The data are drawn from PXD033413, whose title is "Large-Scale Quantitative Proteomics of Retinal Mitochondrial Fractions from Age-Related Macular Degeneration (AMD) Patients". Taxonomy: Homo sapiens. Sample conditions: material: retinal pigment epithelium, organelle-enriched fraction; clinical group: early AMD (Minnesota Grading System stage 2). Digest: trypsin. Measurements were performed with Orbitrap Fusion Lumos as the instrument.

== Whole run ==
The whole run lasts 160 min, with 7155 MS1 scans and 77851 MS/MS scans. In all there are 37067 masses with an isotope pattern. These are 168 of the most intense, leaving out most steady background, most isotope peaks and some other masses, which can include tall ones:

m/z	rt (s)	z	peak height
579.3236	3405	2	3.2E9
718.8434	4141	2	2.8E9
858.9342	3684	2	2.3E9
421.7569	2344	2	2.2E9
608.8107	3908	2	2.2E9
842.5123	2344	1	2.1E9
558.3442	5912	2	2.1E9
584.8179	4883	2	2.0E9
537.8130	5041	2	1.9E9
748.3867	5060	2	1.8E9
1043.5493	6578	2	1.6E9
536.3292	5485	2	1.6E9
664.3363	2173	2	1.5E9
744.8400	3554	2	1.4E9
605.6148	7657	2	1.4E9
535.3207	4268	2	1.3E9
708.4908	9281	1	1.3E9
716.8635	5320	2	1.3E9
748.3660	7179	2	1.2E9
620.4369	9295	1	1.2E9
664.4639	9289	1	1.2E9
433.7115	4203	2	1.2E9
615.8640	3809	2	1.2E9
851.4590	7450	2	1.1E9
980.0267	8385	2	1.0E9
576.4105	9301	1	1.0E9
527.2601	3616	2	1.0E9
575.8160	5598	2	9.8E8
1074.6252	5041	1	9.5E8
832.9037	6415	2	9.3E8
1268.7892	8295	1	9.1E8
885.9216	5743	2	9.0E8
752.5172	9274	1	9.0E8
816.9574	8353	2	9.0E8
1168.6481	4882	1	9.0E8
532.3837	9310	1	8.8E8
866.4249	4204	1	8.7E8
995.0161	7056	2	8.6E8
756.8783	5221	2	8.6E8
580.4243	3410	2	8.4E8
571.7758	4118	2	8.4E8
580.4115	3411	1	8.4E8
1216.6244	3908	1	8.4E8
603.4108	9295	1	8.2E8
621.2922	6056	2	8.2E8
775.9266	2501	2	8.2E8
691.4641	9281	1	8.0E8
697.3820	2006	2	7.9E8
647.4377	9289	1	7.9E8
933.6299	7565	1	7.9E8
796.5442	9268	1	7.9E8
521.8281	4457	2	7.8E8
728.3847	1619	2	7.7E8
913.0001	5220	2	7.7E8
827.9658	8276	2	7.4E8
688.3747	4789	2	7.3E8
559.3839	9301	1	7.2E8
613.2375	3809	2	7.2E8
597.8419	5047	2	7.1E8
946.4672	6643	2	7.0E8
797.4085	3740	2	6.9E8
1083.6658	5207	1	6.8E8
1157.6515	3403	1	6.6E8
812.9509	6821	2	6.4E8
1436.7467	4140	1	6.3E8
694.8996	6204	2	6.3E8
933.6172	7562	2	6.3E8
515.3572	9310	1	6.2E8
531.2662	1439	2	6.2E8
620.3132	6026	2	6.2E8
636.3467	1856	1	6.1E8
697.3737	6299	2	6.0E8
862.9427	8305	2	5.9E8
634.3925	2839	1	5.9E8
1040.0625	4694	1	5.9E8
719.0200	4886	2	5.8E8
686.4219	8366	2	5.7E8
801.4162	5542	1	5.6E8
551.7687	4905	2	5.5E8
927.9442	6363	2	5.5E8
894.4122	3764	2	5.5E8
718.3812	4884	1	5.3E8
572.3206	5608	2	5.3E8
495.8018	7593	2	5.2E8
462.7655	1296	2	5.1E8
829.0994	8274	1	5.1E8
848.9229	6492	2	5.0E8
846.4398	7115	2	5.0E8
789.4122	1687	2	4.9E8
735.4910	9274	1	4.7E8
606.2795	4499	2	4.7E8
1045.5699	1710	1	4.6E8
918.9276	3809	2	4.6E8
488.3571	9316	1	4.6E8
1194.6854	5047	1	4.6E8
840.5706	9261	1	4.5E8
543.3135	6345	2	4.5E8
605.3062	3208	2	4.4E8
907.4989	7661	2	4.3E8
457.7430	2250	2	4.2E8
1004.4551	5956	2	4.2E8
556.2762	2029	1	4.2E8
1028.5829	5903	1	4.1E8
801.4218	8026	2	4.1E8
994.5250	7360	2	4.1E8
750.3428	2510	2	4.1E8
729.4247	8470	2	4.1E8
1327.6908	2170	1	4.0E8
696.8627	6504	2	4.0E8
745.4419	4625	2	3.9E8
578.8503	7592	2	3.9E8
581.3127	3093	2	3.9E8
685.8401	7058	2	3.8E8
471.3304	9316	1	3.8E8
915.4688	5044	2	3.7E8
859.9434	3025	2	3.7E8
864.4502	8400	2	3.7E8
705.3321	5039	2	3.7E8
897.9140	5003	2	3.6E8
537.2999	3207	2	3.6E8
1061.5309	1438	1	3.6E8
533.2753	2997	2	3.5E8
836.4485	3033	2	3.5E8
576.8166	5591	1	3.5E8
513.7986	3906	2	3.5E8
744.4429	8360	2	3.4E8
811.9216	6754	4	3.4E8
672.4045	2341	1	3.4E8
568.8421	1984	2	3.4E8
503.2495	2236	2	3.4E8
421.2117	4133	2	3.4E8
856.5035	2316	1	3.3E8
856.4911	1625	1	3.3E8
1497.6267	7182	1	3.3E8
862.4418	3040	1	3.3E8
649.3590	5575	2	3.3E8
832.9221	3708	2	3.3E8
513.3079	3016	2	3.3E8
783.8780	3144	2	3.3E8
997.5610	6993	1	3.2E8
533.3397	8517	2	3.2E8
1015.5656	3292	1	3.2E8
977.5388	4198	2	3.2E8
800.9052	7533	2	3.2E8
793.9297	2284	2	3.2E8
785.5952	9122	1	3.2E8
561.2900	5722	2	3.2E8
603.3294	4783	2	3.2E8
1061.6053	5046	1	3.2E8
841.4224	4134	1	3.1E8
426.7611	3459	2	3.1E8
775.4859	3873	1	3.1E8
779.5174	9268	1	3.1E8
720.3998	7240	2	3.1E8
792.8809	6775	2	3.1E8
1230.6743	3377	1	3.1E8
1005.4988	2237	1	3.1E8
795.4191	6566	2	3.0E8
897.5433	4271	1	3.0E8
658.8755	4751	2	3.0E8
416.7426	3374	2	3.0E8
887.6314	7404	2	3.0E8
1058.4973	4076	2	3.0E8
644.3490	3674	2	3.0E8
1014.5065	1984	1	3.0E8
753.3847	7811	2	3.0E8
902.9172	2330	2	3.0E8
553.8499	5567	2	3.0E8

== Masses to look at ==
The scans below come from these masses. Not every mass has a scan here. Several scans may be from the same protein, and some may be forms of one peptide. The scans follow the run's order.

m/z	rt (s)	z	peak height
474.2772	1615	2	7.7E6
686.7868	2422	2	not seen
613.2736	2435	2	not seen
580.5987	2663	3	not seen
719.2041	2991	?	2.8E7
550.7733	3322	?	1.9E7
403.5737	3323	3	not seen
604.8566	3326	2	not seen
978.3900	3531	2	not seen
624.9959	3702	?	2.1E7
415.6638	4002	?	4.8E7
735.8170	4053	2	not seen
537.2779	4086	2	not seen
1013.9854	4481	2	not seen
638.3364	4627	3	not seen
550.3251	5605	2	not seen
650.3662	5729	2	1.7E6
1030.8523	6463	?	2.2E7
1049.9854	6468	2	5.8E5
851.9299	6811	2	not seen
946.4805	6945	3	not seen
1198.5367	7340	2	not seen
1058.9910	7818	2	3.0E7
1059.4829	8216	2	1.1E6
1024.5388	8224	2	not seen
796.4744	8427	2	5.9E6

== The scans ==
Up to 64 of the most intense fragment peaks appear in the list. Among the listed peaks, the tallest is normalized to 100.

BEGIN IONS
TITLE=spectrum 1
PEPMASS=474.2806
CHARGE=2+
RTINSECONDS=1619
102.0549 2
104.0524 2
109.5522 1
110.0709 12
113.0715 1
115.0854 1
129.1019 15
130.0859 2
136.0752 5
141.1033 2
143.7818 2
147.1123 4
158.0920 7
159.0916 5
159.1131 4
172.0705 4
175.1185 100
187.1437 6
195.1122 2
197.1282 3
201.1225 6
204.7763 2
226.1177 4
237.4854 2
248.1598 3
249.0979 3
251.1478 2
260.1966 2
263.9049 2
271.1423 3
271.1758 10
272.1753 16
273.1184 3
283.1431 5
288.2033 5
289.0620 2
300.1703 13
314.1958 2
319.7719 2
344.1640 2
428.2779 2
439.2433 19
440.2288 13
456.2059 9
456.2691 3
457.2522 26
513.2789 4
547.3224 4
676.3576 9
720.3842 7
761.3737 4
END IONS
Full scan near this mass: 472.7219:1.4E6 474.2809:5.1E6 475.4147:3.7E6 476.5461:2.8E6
Interpretation: unassigned

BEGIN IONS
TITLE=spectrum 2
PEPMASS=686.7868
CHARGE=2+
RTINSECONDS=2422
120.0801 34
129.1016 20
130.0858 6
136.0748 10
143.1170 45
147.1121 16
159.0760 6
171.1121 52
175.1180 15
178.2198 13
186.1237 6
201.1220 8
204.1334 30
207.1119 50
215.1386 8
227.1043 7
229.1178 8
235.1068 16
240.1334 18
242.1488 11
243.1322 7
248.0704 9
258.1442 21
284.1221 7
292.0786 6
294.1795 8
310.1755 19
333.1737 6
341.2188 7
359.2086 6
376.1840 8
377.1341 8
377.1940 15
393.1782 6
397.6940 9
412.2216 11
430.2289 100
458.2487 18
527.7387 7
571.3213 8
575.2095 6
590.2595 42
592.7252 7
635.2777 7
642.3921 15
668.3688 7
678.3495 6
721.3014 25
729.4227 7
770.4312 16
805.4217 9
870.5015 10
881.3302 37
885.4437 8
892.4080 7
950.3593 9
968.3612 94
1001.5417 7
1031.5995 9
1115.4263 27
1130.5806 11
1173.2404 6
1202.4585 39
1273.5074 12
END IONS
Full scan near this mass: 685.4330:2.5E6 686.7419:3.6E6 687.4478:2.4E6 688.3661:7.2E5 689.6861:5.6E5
Interpretation: VASFSC(cam)MC(cam)PEGK
Confidence in the match: firm
Protein: Neurogenic locus notch homolog protein 2 (NOTCH2, Q04721)
Fragment annotation: 430.2289 is y_4, 968.3612 is y_8, 171.1121 is b_2, 207.1119 is SF-CO internal, 143.1170 is a_2, 590.2595 is y_5, 1202.4585 is y_10, 881.3302 is y_7, 120.0801 is imm(F), 204.1334 is y_2, 1115.4263 is y_9, 721.3014 is y_6, 258.1442 is b_3, 129.1016 is y_1-H2O, 240.1334 is b_3-H2O, 235.1068 is SF internal, 147.1121 is y_1, 1273.5074 is y_11, 412.2216 is y_4-H2O, 950.3593 is y_8-H2O, 248.0704 is SC(cam) internal, 592.7252 is y_10-H2O++, 227.1043 is PE internal, 284.1221 is PEG internal, 333.1737 is y_3, 186.1237 is y_2-H2O, 130.0858 is y_1-NH3, 393.1782 is ASFS internal, 292.0786 is C(cam)M internal, 159.0760 is AS internal

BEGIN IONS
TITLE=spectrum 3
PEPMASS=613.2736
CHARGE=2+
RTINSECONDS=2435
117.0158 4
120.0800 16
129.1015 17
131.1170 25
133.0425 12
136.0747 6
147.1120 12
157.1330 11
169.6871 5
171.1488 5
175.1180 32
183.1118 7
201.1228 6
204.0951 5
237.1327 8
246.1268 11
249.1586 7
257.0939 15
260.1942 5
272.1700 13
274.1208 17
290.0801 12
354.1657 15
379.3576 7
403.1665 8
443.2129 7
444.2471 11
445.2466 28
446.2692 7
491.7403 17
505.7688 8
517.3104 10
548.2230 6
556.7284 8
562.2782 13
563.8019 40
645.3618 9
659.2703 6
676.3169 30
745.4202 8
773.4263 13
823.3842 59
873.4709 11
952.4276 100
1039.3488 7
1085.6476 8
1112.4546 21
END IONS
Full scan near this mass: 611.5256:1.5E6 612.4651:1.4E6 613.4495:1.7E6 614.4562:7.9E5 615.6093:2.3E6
Interpretation: LC(cam)EFNC(cam)NIR
Confidence in the match: firm
Protein: Vacuolar protein sorting-associated protein 16 homolog (VPS16, Q9H269)
Fragment annotation: 952.4276 is y_7, 823.3842 is y_6, 175.1180 is y_1, 676.3169 is y_5, 1112.4546 is y_8, 274.1208 is b_2, 120.0800 is imm(F), 562.2782 is y_4, 133.0425 is imm(C(cam)), 290.0801 is C(cam)E internal, 246.1268 is a_2, 403.1665 is b_3, 556.7284 is y_8++, 548.2230 is y_8-NH3++

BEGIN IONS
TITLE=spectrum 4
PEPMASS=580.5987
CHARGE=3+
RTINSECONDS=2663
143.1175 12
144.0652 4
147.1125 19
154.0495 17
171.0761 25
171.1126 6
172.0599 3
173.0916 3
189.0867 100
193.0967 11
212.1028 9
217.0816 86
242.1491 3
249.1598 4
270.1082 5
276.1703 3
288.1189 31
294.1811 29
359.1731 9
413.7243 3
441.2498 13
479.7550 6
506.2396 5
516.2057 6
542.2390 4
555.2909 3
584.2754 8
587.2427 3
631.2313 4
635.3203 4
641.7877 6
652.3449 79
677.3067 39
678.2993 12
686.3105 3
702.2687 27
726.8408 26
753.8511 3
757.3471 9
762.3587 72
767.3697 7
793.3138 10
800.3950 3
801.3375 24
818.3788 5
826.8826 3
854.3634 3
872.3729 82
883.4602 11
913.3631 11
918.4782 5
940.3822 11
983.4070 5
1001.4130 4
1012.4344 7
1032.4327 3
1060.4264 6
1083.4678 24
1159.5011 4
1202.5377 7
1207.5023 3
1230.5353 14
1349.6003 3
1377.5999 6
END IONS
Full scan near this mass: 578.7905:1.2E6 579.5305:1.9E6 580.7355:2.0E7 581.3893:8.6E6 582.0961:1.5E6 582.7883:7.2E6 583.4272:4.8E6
Interpretation: SEAVADREDDPNFFK
Confidence in the match: firm
Protein: Glutamate dehydrogenase 1, mitochondrial (GLUD1, P00367)
Fragment annotation: 189.0867 is a_2, 217.0816 is b_2, 652.3449 is y_5, 762.3587 is y_13++, 677.3067 is y_11++, 288.1189 is b_3, 294.1811 is y_2, 726.8408 is y_12++, 147.1125 is y_1, 441.2498 is y_3, 143.1175 is AV-CO internal, 359.1731 is PNF internal, 212.1028 is PN internal, 584.2754 is y_9++, 767.3697 is y_6, 641.7877 is y_10++, 516.2057 is DRED internal, 171.1126 is AV internal, 270.1082 is b_3-H2O, 506.2396 is PNFF internal, 635.3203 is y_5-NH3, 826.8826 is y_14++, 753.8511 is y_13-NH3++, 555.2909 is y_4, 242.1491 is AVA internal, 276.1703 is y_2-H2O

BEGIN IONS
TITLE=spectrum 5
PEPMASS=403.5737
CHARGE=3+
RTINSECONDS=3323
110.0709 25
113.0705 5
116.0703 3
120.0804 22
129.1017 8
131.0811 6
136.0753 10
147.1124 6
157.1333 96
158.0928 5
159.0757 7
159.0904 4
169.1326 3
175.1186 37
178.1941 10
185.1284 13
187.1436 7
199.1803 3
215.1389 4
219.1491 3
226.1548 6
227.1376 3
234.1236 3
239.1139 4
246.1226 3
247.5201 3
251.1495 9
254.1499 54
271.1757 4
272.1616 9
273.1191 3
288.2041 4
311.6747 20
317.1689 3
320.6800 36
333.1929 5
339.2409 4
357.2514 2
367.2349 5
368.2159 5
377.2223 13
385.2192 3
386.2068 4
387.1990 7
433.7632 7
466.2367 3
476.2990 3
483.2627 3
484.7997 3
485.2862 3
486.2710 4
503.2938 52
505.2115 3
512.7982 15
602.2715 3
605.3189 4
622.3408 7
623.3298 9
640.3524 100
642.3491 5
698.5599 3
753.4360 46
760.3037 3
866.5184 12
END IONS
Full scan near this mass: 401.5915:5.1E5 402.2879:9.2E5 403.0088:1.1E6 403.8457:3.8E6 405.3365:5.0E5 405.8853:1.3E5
Interpretation: ALGTLLHTNLR
Confidence in the match: firm
Protein: Neurogenic locus notch homolog protein 2 (NOTCH2, Q04721)
Fragment annotation: 640.3524 is y_5, 157.1333 is a_2, 254.1499 is LGT-H2O internal, 503.2938 is y_4, 753.4360 is y_6, 175.1186 is y_1, 320.6800 is y_5++, 110.0709 is imm(H), 311.6747 is y_5-H2O++, 512.7982 is y_9++, 377.2223 is y_6++, 185.1284 is b_2, 866.5184 is y_7, 623.3298 is y_5-NH3, 251.1495 is LH internal, 272.1616 is LGT internal, 159.0757 is GT internal, 433.7632 is y_7++, 622.3408 is y_5-H2O, 187.1436 is TL-CO internal, 131.0811 is GT-CO internal, 368.2159 is y_6-H2O++, 158.0928 is y_1-NH3, 288.2041 is y_2, 215.1389 is TL internal, 271.1757 is y_2-NH3, 239.1139 is HT internal, 486.2710 is y_4-NH3, 385.2192 is y_3-NH3, 485.2862 is y_4-H2O

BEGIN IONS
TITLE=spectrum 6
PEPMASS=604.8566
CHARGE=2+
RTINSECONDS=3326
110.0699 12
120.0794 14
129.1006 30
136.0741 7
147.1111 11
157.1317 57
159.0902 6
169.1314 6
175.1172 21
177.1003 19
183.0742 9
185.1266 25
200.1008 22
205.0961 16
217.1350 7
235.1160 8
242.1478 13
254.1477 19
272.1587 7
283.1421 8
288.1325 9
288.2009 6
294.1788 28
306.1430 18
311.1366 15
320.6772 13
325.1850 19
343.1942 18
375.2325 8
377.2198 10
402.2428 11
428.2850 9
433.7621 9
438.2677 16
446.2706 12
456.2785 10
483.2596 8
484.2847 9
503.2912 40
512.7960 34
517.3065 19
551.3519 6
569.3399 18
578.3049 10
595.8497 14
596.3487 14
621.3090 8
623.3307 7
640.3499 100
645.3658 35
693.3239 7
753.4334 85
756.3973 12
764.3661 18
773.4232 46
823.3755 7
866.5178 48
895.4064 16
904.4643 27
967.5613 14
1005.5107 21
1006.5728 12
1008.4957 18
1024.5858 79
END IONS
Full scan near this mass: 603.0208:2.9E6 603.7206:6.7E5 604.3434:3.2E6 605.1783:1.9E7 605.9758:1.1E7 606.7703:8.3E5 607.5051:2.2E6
Same neutral mass as scan 5, at another charge and at about the same time. Recurring here: that scan's y_4, y_5, y_5++, y_6, y_6++, y_7, y_7++ and y_9++.
Interpretation: ALGTLLHTNLR
Confidence in the match: firm
Protein: Neurogenic locus notch homolog protein 2 (NOTCH2, Q04721)
Fragment annotation: 640.3499 is y_5, 753.4334 is y_6, 1024.5858 is y_9, 157.1317 is a_2, 866.5178 is y_7, 503.2912 is y_4, 512.7960 is y_9++, 185.1266 is b_2, 175.1172 is y_1, 254.1477 is LGT-H2O internal, 325.1850 is b_4-H2O, 569.3399 is y_10++, 343.1942 is b_4, 438.2677 is b_5-H2O, 967.5613 is y_8, 596.3487 is p-NH3++, 595.8497 is p-H2O++, 320.6772 is y_5++, 242.1478 is b_3, 1006.5728 is y_9-H2O, 110.0699 is imm(H), 402.2428 is y_3, 377.2198 is y_6++, 456.2785 is b_5, 428.2850 is a_5, 433.7621 is y_7++, 484.2847 is y_8++, 272.1587 is LGT internal, 623.3307 is y_5-NH3, 288.2009 is y_2, 551.3519 is b_6-H2O
Probably mixed in: GFTMQQAASLR (2+, m/z 605.30): 205.0961 is b_2, 306.1430 is b_3, 375.2325 is y_3, 446.2706 is y_4, 517.3065 is y_5, 645.3658 is y_6, 773.4232 is y_7, 904.4643 is y_8, 1005.5107 is y_9

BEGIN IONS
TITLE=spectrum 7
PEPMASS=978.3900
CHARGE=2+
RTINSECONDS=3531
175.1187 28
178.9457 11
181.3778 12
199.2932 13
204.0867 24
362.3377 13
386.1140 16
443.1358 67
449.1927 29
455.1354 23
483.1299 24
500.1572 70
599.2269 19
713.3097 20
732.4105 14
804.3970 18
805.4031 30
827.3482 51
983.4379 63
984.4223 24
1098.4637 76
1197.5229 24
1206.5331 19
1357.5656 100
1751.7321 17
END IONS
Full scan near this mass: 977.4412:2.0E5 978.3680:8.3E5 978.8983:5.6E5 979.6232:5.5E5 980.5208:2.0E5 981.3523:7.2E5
Interpretation: C(cam)QN(-nh3)GGVC(cam)VDGVNTYNC(cam)R
Confidence in the match: tentative
Could also be: C(cam)Q(-nh3)NGGVC(cam)VDGVNTYNC(cam)R (speculative)
Same sequence; the site is what is uncertain.
Protein: Neurogenic locus notch homolog protein 2 (NOTCH2, Q04721), if the peptide is right
Fragment annotation (top candidate): 1357.5656 is y_11, 1098.4637 is y_9, 500.1572 is b_5, 443.1358 is b_4, 983.4379 is y_8, 827.3482 is y_6, 449.1927 is y_3, 175.1187 is y_1, 1197.5229 is y_10, 483.1299 is b_5-NH3, 713.3097 is y_5, 599.2269 is b_6, 386.1140 is b_3

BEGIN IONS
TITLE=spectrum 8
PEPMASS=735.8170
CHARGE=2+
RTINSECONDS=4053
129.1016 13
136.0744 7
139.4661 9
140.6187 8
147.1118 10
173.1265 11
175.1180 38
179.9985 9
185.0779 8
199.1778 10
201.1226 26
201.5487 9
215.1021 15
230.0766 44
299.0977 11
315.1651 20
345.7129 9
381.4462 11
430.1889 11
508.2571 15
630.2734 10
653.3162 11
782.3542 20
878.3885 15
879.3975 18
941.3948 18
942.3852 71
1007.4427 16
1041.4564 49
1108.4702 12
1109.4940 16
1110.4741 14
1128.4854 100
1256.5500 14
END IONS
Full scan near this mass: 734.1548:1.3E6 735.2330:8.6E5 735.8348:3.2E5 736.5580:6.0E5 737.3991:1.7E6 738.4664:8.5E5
Interpretation: unidentified

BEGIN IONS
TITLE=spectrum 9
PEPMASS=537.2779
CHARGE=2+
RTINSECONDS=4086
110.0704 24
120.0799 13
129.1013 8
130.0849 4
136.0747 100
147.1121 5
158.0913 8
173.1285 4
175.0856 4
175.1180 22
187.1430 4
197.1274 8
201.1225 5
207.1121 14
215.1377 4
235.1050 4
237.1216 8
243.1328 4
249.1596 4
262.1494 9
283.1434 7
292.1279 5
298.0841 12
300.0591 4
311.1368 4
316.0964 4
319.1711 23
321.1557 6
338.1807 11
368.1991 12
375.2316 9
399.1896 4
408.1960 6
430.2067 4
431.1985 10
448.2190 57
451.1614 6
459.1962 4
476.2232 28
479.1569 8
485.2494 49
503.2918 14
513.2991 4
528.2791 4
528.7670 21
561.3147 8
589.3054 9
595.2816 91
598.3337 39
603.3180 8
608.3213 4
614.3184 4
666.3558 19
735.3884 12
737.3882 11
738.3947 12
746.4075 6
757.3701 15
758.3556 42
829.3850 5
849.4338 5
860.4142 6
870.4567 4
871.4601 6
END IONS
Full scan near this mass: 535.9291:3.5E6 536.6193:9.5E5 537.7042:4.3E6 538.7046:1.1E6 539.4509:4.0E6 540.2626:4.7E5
Interpretation: (pyro)-QINHIFYR
Confidence in the match: firm
Protein: Serine/threonine-protein phosphatase 2A 56 kDa regulatory subunit delta isoform (PPP2R5D, Q14738)
Fragment annotation: 136.0747 is imm(Y), 485.2494 is y_3, 598.3337 is y_4, 476.2232 is b_4, 110.0704 is imm(H), 175.1180 is y_1, 528.7670 is p-NH3++, 207.1121 is b_2-H2O, 120.0799 is imm(F), 368.1991 is y_5++, 735.3884 is y_5, 338.1807 is y_2, 589.3054 is b_5, 561.3147 is a_5, 197.1274 is a_2, 158.0913 is y_1-NH3, 283.1434 is FY-CO internal, 321.1557 is b_3-H2O, 849.4338 is y_6, 459.1962 is b_4-NH3, 311.1368 is FY internal

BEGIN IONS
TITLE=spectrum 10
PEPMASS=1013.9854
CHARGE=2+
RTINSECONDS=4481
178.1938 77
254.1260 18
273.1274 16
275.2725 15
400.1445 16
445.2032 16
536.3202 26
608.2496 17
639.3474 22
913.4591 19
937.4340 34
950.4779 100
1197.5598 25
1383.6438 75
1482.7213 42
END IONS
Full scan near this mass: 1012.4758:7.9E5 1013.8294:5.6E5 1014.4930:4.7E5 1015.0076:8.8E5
Interpretation: LDSTQVGEFLGDNDKFNK
Confidence in the match: tentative
Protein: Brefeldin A-inhibited guanine nucleotide-exchange protein 1 (ARFGEF1, Q9Y6D6), if the peptide is right
Fragment annotation: 1383.6438 is y_12, 1482.7213 is y_13, 937.4340 is y_8, 536.3202 is y_4

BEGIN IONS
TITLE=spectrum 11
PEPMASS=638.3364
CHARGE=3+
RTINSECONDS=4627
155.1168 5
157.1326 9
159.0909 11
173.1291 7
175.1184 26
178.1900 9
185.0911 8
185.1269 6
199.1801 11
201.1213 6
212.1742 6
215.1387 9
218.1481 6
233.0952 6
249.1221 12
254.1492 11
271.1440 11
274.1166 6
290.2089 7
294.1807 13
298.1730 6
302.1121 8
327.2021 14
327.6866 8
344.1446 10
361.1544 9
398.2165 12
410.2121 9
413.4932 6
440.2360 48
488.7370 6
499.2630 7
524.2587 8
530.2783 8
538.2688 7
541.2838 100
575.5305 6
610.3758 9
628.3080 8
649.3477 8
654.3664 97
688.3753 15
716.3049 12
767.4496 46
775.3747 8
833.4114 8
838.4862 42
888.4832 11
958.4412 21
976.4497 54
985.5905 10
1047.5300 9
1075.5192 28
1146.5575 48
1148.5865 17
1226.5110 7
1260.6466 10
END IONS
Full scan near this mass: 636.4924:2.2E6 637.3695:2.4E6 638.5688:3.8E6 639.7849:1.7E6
Interpretation: IFHTEFGSGVAILTGAHR
Confidence in the match: firm
Protein: Vacuolar protein sorting-associated protein 16 homolog (VPS16, Q9H269)
Fragment annotation: 541.2838 is y_5, 654.3664 is y_6, 976.4497 is b_9, 440.2360 is y_4, 1146.5575 is b_11, 767.4496 is y_7, 838.4862 is y_8, 1075.5192 is b_10, 175.1184 is y_1, 958.4412 is b_9-H2O, 398.2165 is b_3, 271.1440 is y_5++, 1047.5300 is a_10, 215.1387 is LT internal, 157.1326 is AI-CO internal, 775.3747 is b_6, 524.2587 is y_5-NH3, 327.6866 is y_6++, 628.3080 is b_5, 499.2630 is b_4, 185.1269 is AI internal

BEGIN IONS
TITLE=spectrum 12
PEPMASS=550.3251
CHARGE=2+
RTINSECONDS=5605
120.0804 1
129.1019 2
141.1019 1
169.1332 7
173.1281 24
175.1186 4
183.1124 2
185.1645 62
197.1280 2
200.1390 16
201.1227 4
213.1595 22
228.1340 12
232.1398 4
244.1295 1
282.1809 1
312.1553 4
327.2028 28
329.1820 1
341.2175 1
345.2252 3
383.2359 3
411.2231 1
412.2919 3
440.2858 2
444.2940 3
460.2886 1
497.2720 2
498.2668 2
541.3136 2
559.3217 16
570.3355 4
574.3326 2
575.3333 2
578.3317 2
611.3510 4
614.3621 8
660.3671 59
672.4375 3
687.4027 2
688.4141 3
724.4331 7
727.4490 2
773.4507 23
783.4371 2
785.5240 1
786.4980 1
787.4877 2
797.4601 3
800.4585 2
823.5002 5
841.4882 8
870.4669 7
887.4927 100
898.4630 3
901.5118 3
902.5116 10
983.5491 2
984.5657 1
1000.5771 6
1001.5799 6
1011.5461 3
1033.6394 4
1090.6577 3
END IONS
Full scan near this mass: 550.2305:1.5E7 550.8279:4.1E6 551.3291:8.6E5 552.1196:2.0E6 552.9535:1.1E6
Interpretation: VIEALRDGVK
Confidence in the match: fair
Protein: Olfactory receptor 9A4 (OR9A4, Q8NGU2), if the peptide is right
Fragment annotation: 887.4927 is y_8, 185.1645 is a_2, 213.1595 is b_2, 870.4669 is y_8-NH3, 1001.5799 is y_9 iso1, 1000.5771 is y_9, 797.4601 is b_7, 983.5491 is y_9-NH3, 541.3136 is p-H2O++, 687.4027 is y_6, 129.1019 is y_1-H2O, 574.3326 is y_5

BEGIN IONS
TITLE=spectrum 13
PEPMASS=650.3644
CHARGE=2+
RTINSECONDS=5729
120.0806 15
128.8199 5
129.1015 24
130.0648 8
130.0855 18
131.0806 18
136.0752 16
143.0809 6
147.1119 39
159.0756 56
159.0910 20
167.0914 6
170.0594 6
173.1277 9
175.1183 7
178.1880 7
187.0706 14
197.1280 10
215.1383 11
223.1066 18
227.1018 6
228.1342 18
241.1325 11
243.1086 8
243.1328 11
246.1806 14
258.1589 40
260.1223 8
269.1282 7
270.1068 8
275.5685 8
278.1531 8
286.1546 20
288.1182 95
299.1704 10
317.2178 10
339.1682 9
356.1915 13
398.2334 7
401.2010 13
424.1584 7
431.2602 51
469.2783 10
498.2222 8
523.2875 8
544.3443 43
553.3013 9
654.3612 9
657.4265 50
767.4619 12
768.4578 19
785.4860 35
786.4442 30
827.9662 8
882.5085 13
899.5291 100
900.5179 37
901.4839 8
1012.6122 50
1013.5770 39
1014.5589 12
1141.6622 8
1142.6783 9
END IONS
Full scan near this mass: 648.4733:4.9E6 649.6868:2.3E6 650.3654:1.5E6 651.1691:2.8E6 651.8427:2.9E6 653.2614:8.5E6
Interpretation: TGELNQLLNAVK
Confidence in the match: firm
Protein: Thyroid receptor-interacting protein 11 (TRIP11, Q15643)
Fragment annotation: 899.5291 is y_8, 288.1182 is b_3, 159.0756 is b_2, 431.2602 is y_4, 1012.6122 is y_9, 657.4265 is y_6, 544.3443 is y_5, 147.1119 is y_1, 785.4860 is y_7, 129.1015 is y_1-H2O, 768.4578 is y_7-NH3, 228.1342 is LN internal, 131.0806 is a_2, 130.0855 is y_1-NH3, 246.1806 is y_2, 187.0706 is GE internal, 356.1915 is LNQ internal, 401.2010 is b_4, 882.5085 is y_8-NH3, 215.1383 is EL-CO internal, 243.1328 is EL internal, 469.2783 is LNQL internal, 299.1704 is LNA internal, 317.2178 is y_3, 498.2222 is b_5-NH3, 1141.6622 is y_10, 270.1068 is b_3-H2O, 260.1223 is a_3, 243.1086 is NQ internal

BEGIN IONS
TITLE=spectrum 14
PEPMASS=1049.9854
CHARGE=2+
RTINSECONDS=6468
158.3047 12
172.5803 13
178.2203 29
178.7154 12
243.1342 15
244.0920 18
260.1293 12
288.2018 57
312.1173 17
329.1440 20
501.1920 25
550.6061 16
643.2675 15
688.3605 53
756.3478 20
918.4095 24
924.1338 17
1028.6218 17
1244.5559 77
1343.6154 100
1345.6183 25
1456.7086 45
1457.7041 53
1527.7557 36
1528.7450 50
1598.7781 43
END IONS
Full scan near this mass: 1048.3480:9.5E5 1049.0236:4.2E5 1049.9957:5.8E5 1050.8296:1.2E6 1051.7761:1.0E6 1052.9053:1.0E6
Interpretation: DQQEAALVD(-h2o)MVNDGVEDLR
Confidence in the match: speculative
Could also be: DQQEAALVDMVND(-h2o)GVEDLR (speculative)
Same sequence; the site is what is uncertain.
Protein: Glutathione S-transferase P (GSTP1, P09211), if the peptide is right
Fragment annotation (top candidate): 1343.6154 is y_12, 1244.5559 is y_11, 288.2018 is y_2, 1457.7041 is y_13 iso1, 688.3605 is y_6, 1456.7086 is y_13, 1598.7781 is y_15, 1527.7557 is y_14, 501.1920 is b_4, 329.1440 is QEA internal, 756.3478 is b_7, 244.0920 is b_2, 643.2675 is b_6

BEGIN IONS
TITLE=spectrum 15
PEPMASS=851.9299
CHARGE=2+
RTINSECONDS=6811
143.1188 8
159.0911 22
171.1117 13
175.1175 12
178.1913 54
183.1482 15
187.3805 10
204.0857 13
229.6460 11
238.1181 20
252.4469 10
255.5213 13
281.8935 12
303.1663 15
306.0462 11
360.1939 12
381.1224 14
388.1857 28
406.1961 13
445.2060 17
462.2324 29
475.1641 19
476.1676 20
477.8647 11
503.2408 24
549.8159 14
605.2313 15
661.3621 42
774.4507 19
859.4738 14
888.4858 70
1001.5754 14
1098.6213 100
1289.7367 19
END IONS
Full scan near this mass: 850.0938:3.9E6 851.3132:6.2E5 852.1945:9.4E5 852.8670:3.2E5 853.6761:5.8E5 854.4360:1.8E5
Interpretation: (pyro)-QIYGC(cam)PLGGIGGGTITR
Confidence in the match: firm
Protein: Non-lysosomal glucosylceramidase (GBA2, Q9HCG7)
Fragment annotation: 1098.6213 is y_12, 888.4858 is y_10, 661.3621 is y_7, 388.1857 is b_3, 774.4507 is y_8, 445.2060 is b_4, 605.2313 is b_5, 549.8159 is y_12++, 1001.5754 is y_11, 381.1224 is YGC(cam) internal, 171.1117 is LG internal, 175.1175 is y_1, 360.1939 is a_3, 143.1188 is LG-CO internal

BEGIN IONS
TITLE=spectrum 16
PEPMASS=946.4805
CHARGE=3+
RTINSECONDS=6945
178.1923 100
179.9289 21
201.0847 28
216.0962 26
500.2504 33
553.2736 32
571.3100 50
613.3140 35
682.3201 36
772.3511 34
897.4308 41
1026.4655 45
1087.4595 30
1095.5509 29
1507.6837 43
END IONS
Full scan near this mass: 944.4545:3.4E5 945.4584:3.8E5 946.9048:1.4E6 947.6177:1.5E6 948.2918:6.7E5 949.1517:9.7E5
Interpretation: MPTEAKNPDIKEINDDIISITHNTK
Confidence in the match: tentative
Protein: Ciliogenesis and planar polarity effector 1 (CPLANE1, Q9H799), if the peptide is right
Fragment annotation: 571.3100 is y_10++, 897.4308 is b_16-H2O++, 613.3140 is b_11++, 772.3511 is b_7

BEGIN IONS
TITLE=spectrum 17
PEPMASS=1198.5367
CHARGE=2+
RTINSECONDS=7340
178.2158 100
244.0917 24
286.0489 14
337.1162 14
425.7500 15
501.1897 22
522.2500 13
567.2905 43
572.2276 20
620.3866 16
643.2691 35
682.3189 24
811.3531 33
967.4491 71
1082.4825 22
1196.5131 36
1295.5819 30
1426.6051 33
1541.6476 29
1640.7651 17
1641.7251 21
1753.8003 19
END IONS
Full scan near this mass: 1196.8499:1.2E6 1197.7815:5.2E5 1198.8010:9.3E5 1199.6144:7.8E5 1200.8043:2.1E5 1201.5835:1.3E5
Interpretation: DQQEAALVDMVNDGVEDLRC(triox)K
Confidence in the match: good
Protein: Glutathione S-transferase P (GSTP1, P09211)
Fragment annotation: 967.4491 is y_8, 567.2905 is y_4, 1196.5131 is y_10, 643.2691 is b_6, 1426.6051 is y_12, 811.3531 is y_6, 1295.5819 is y_11, 1541.6476 is y_13, 682.3189 is y_5, 244.0917 is b_2, 1082.4825 is y_9, 501.1897 is b_4, 572.2276 is b_5, 1753.8003 is y_15

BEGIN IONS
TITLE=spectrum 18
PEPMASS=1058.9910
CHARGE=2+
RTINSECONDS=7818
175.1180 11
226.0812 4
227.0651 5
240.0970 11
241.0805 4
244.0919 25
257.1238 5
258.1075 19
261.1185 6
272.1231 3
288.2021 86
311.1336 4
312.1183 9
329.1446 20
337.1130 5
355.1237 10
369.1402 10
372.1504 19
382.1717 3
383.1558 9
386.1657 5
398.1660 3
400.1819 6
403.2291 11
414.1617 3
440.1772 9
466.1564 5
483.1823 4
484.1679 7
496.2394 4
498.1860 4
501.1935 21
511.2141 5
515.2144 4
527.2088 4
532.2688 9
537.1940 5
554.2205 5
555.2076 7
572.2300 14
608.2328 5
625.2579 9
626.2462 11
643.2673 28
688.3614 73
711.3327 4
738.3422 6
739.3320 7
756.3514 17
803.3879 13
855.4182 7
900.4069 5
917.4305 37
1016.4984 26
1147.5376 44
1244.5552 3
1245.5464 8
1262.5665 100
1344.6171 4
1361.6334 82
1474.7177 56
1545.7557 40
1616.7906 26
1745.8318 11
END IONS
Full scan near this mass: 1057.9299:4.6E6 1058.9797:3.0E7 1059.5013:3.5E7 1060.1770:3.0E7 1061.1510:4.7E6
Relative to scan 17, the neutral mass is about 279.09 Da lighter. The peaks in common include scan 17's b_2, b_4, b_5 and b_6. Moved by the same mass: that scan's y_4 to 288.2021 (y_2 here), y_5 to 403.2291 (y_3 here), y_6 to 532.2688 (y_4 here), y_8 to 688.3614 (y_6 here), y_9 to 803.3879 (y_7 here).
Interpretation: DQQEAALVDMVNDGVEDLR
Confidence in the match: firm
Protein: Glutathione S-transferase P (GSTP1, P09211)
Fragment annotation: 1262.5665 is y_11, 288.2021 is y_2, 1361.6334 is y_12, 688.3614 is y_6, 1474.7177 is y_13, 1147.5376 is y_10, 1545.7557 is y_14, 917.4305 is y_8, 643.2673 is b_6, 1616.7906 is y_15, 1016.4984 is y_9, 244.0919 is b_2, 501.1935 is b_4, 329.1446 is QEA internal, 372.1504 is b_3, 258.1075 is QE internal, 756.3514 is b_7, 572.2300 is b_5, 803.3879 is y_7, 626.2462 is b_6-NH3, 240.0970 is QE-H2O internal, 175.1180 is y_1, 1745.8318 is y_16, 403.2291 is y_3, 355.1237 is b_3-NH3, 532.2688 is y_4, 625.2579 is b_6-H2O, 1245.5464 is y_11-NH3, 484.1679 is b_4-NH3, 555.2076 is b_5-NH3, 855.4182 is b_8, 738.3422 is b_7-H2O, 400.1819 is QEAA internal, 554.2205 is b_5-H2O, 386.1657 is QQE internal, 900.4069 is y_8-NH3, 227.0651 is b_2-NH3, 257.1238 is QQ internal, 226.0812 is b_2-H2O, 483.1823 is b_4-H2O, 1344.6171 is y_12-NH3, 311.1336 is QEA-H2O internal, 1244.5552 is y_11-H2O, 272.1231 is EAA internal

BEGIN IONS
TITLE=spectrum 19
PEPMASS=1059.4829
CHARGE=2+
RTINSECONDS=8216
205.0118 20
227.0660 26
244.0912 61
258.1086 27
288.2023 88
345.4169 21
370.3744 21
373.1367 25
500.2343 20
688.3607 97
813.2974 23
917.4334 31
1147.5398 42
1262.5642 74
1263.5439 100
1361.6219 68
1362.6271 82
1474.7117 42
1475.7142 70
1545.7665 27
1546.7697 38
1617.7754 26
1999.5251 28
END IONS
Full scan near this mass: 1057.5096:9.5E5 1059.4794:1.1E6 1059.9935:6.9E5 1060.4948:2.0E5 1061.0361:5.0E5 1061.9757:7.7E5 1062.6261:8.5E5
Interpretation: DQQ(deam)EAALVDMVNDGVEDLR
Confidence in the match: tentative
Protein: Glutathione S-transferase P (GSTP1, P09211), if the peptide is right
Fragment annotation: 688.3607 is y_6, 288.2023 is y_2, 1362.6271 is y_12 iso1, 1262.5642 is y_11, 1475.7142 is y_13 iso1, 1361.6219 is y_12, 244.0912 is b_2, 1147.5398 is y_10, 1474.7117 is y_13, 1546.7697 is y_14 iso1, 917.4334 is y_8, 1545.7665 is y_14, 258.1086 is QQ(deam) internal, 227.0660 is b_2-NH3, 373.1367 is b_3, 500.2343 is y_9-NH3++

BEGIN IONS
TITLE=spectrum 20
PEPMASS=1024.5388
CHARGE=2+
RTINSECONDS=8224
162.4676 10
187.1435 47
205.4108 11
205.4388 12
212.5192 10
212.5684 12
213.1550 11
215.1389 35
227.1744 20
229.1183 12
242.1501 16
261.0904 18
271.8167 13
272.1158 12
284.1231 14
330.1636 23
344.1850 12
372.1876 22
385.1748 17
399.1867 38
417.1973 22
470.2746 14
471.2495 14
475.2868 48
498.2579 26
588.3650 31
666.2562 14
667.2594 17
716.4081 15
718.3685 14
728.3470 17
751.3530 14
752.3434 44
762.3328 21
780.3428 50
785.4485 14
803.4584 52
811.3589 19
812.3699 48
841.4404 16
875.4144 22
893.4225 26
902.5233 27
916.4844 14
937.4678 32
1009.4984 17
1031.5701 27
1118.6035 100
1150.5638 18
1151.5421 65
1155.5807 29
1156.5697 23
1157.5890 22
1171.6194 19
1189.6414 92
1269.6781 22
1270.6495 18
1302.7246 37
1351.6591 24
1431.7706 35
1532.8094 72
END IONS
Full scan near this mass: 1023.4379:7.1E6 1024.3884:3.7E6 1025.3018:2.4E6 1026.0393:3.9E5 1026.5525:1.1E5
Interpretation: TLDSVTELASEVSQLNTIK
Confidence in the match: firm
Protein: Thyroid receptor-interacting protein 11 (TRIP11, Q15643)
Fragment annotation: 1118.6035 is y_10, 1189.6414 is y_11, 1532.8094 is y_14, 803.4584 is y_7, 475.2868 is y_4, 187.1435 is a_2, 399.1867 is b_4-H2O, 1302.7246 is y_12, 215.1389 is b_2, 1431.7706 is y_13, 588.3650 is y_5, 902.5233 is y_8, 1031.5701 is y_9, 498.2579 is b_5-H2O, 330.1636 is b_3, 417.1973 is b_4, 1171.6194 is y_11-H2O, 728.3470 is b_7-H2O, 242.1501 is QL internal, 785.4485 is y_7-H2O, 229.1183 is LD internal

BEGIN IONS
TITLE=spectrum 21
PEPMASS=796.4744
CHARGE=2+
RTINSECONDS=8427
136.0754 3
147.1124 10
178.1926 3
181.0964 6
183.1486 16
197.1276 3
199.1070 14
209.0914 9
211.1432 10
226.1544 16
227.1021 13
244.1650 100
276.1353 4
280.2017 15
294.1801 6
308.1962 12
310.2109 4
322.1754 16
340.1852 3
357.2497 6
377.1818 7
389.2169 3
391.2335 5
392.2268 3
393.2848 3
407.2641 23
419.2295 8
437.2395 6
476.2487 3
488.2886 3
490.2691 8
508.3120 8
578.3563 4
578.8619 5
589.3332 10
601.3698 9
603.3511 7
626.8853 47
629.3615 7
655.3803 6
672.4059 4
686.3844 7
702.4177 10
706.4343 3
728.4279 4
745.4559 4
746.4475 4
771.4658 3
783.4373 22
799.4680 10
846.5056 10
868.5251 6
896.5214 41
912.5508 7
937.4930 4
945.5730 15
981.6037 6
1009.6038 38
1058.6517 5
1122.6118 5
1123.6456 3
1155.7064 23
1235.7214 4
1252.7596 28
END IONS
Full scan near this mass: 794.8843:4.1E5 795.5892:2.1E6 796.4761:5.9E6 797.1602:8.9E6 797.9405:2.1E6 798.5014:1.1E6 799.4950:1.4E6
Interpretation: EPLPPIVTFQLIPK
Confidence in the match: firm
Protein: Neurogenic locus notch homolog protein 2 (NOTCH2, Q04721)
Fragment annotation: 244.1650 is y_2, 626.8853 is y_11++, 1252.7596 is y_11, 1155.7064 is y_10, 407.2641 is PPIV internal, 322.1754 is b_3-H2O, 183.1486 is PL-CO internal, 226.1544 is y_2-H2O, 945.5730 is y_8, 199.1070 is a_2, 227.1021 is b_2, 308.1962 is PLP internal, 147.1124 is y_1, 211.1432 is PL internal, 846.5056 is y_7, 209.0914 is b_2-H2O, 419.2295 is b_4-H2O, 508.3120 is PPIVT internal, 377.1818 is TFQ internal, 686.3844 is PIVTFQ internal, 629.3615 is b_6-H2O, 357.2497 is y_3, 655.3803 is PPIVTF internal, 437.2395 is b_4, 1058.6517 is y_9, 1122.6118 is b_10, 578.8619 is y_10++ iso1, 310.2109 is PIV internal, 745.4559 is y_6, 578.3563 is y_10++, 746.4475 is b_7, 276.1353 is FQ internal, 1235.7214 is b_11, 728.4279 is b_7-H2O, 340.1852 is b_3, 389.2169 is FQL internal, 476.2487 is VTFQ internal

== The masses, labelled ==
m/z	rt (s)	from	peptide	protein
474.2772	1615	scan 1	no label	-
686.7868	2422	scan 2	VASFSC(cam)MC(cam)PEGK	NOTCH2
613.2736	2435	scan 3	LC(cam)EFNC(cam)NIR	VPS16
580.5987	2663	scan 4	SEAVADREDDPNFFK	GLUD1
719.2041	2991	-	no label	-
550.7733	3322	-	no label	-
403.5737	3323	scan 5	ALGTLLHTNLR	NOTCH2
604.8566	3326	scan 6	ALGTLLHTNLR	NOTCH2
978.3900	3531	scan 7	C(cam)QN(-nh3)GGVC(cam)VDGVNTYNC(cam)R (only a guess)	NOTCH2, if the peptide is right
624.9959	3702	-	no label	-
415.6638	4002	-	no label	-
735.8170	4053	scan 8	no label	-
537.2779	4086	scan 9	(pyro)-QINHIFYR	PPP2R5D
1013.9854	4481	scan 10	LDSTQVGEFLGDNDKFNK (uncertain)	ARFGEF1, if the peptide is right
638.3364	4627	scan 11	IFHTEFGSGVAILTGAHR	VPS16
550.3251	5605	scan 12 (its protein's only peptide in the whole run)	VIEALRDGVK (uncertain)	OR9A4, if the peptide is right (rests on one peptide)
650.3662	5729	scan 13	TGELNQLLNAVK	TRIP11
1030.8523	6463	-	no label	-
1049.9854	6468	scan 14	DQQEAALVD(-h2o)MVNDGVEDLR (only a guess)	GSTP1, if the peptide is right
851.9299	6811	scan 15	(pyro)-QIYGC(cam)PLGGIGGGTITR	GBA2
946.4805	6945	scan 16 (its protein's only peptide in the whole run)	MPTEAKNPDIKEINDDIISITHNTK (only a guess)	CPLANE1, if the peptide is right (rests on one peptide)
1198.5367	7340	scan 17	DQQEAALVDMVNDGVEDLRC(triox)K	GSTP1
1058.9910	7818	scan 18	DQQEAALVDMVNDGVEDLR	GSTP1
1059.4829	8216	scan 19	DQQ(deam)EAALVDMVNDGVEDLR (only a guess)	GSTP1, if the peptide is right
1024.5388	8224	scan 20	TLDSVTELASEVSQLNTIK	TRIP11
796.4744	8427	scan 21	EPLPPIVTFQLIPK	NOTCH2

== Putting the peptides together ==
- Scans 2, 5, 6 and 21: 3 peptides of Neurogenic locus notch homolog protein 2 (NOTCH2, Q04721). These scans cover residues 357-368, 1568-1578 and 2299-2312 of its 2471 residues. Scan 7 may belong here too.
- Scans 3 and 11: 2 peptides of Vacuolar protein sorting-associated protein 16 homolog (VPS16, Q9H269). These scans cover residues 135-152 and 254-262 of its 839 residues.
- Scans 13 and 20: 2 peptides of Thyroid receptor-interacting protein 11 (TRIP11, Q15643). These scans cover residues 887-905 and 1522-1533 of its 1979 residues.
- Scans 17 and 18: 2 peptides of Glutathione S-transferase P (GSTP1, P09211). These scans cover residues 83-103 of its 210 residues. Scans 14 and 19 may belong here too.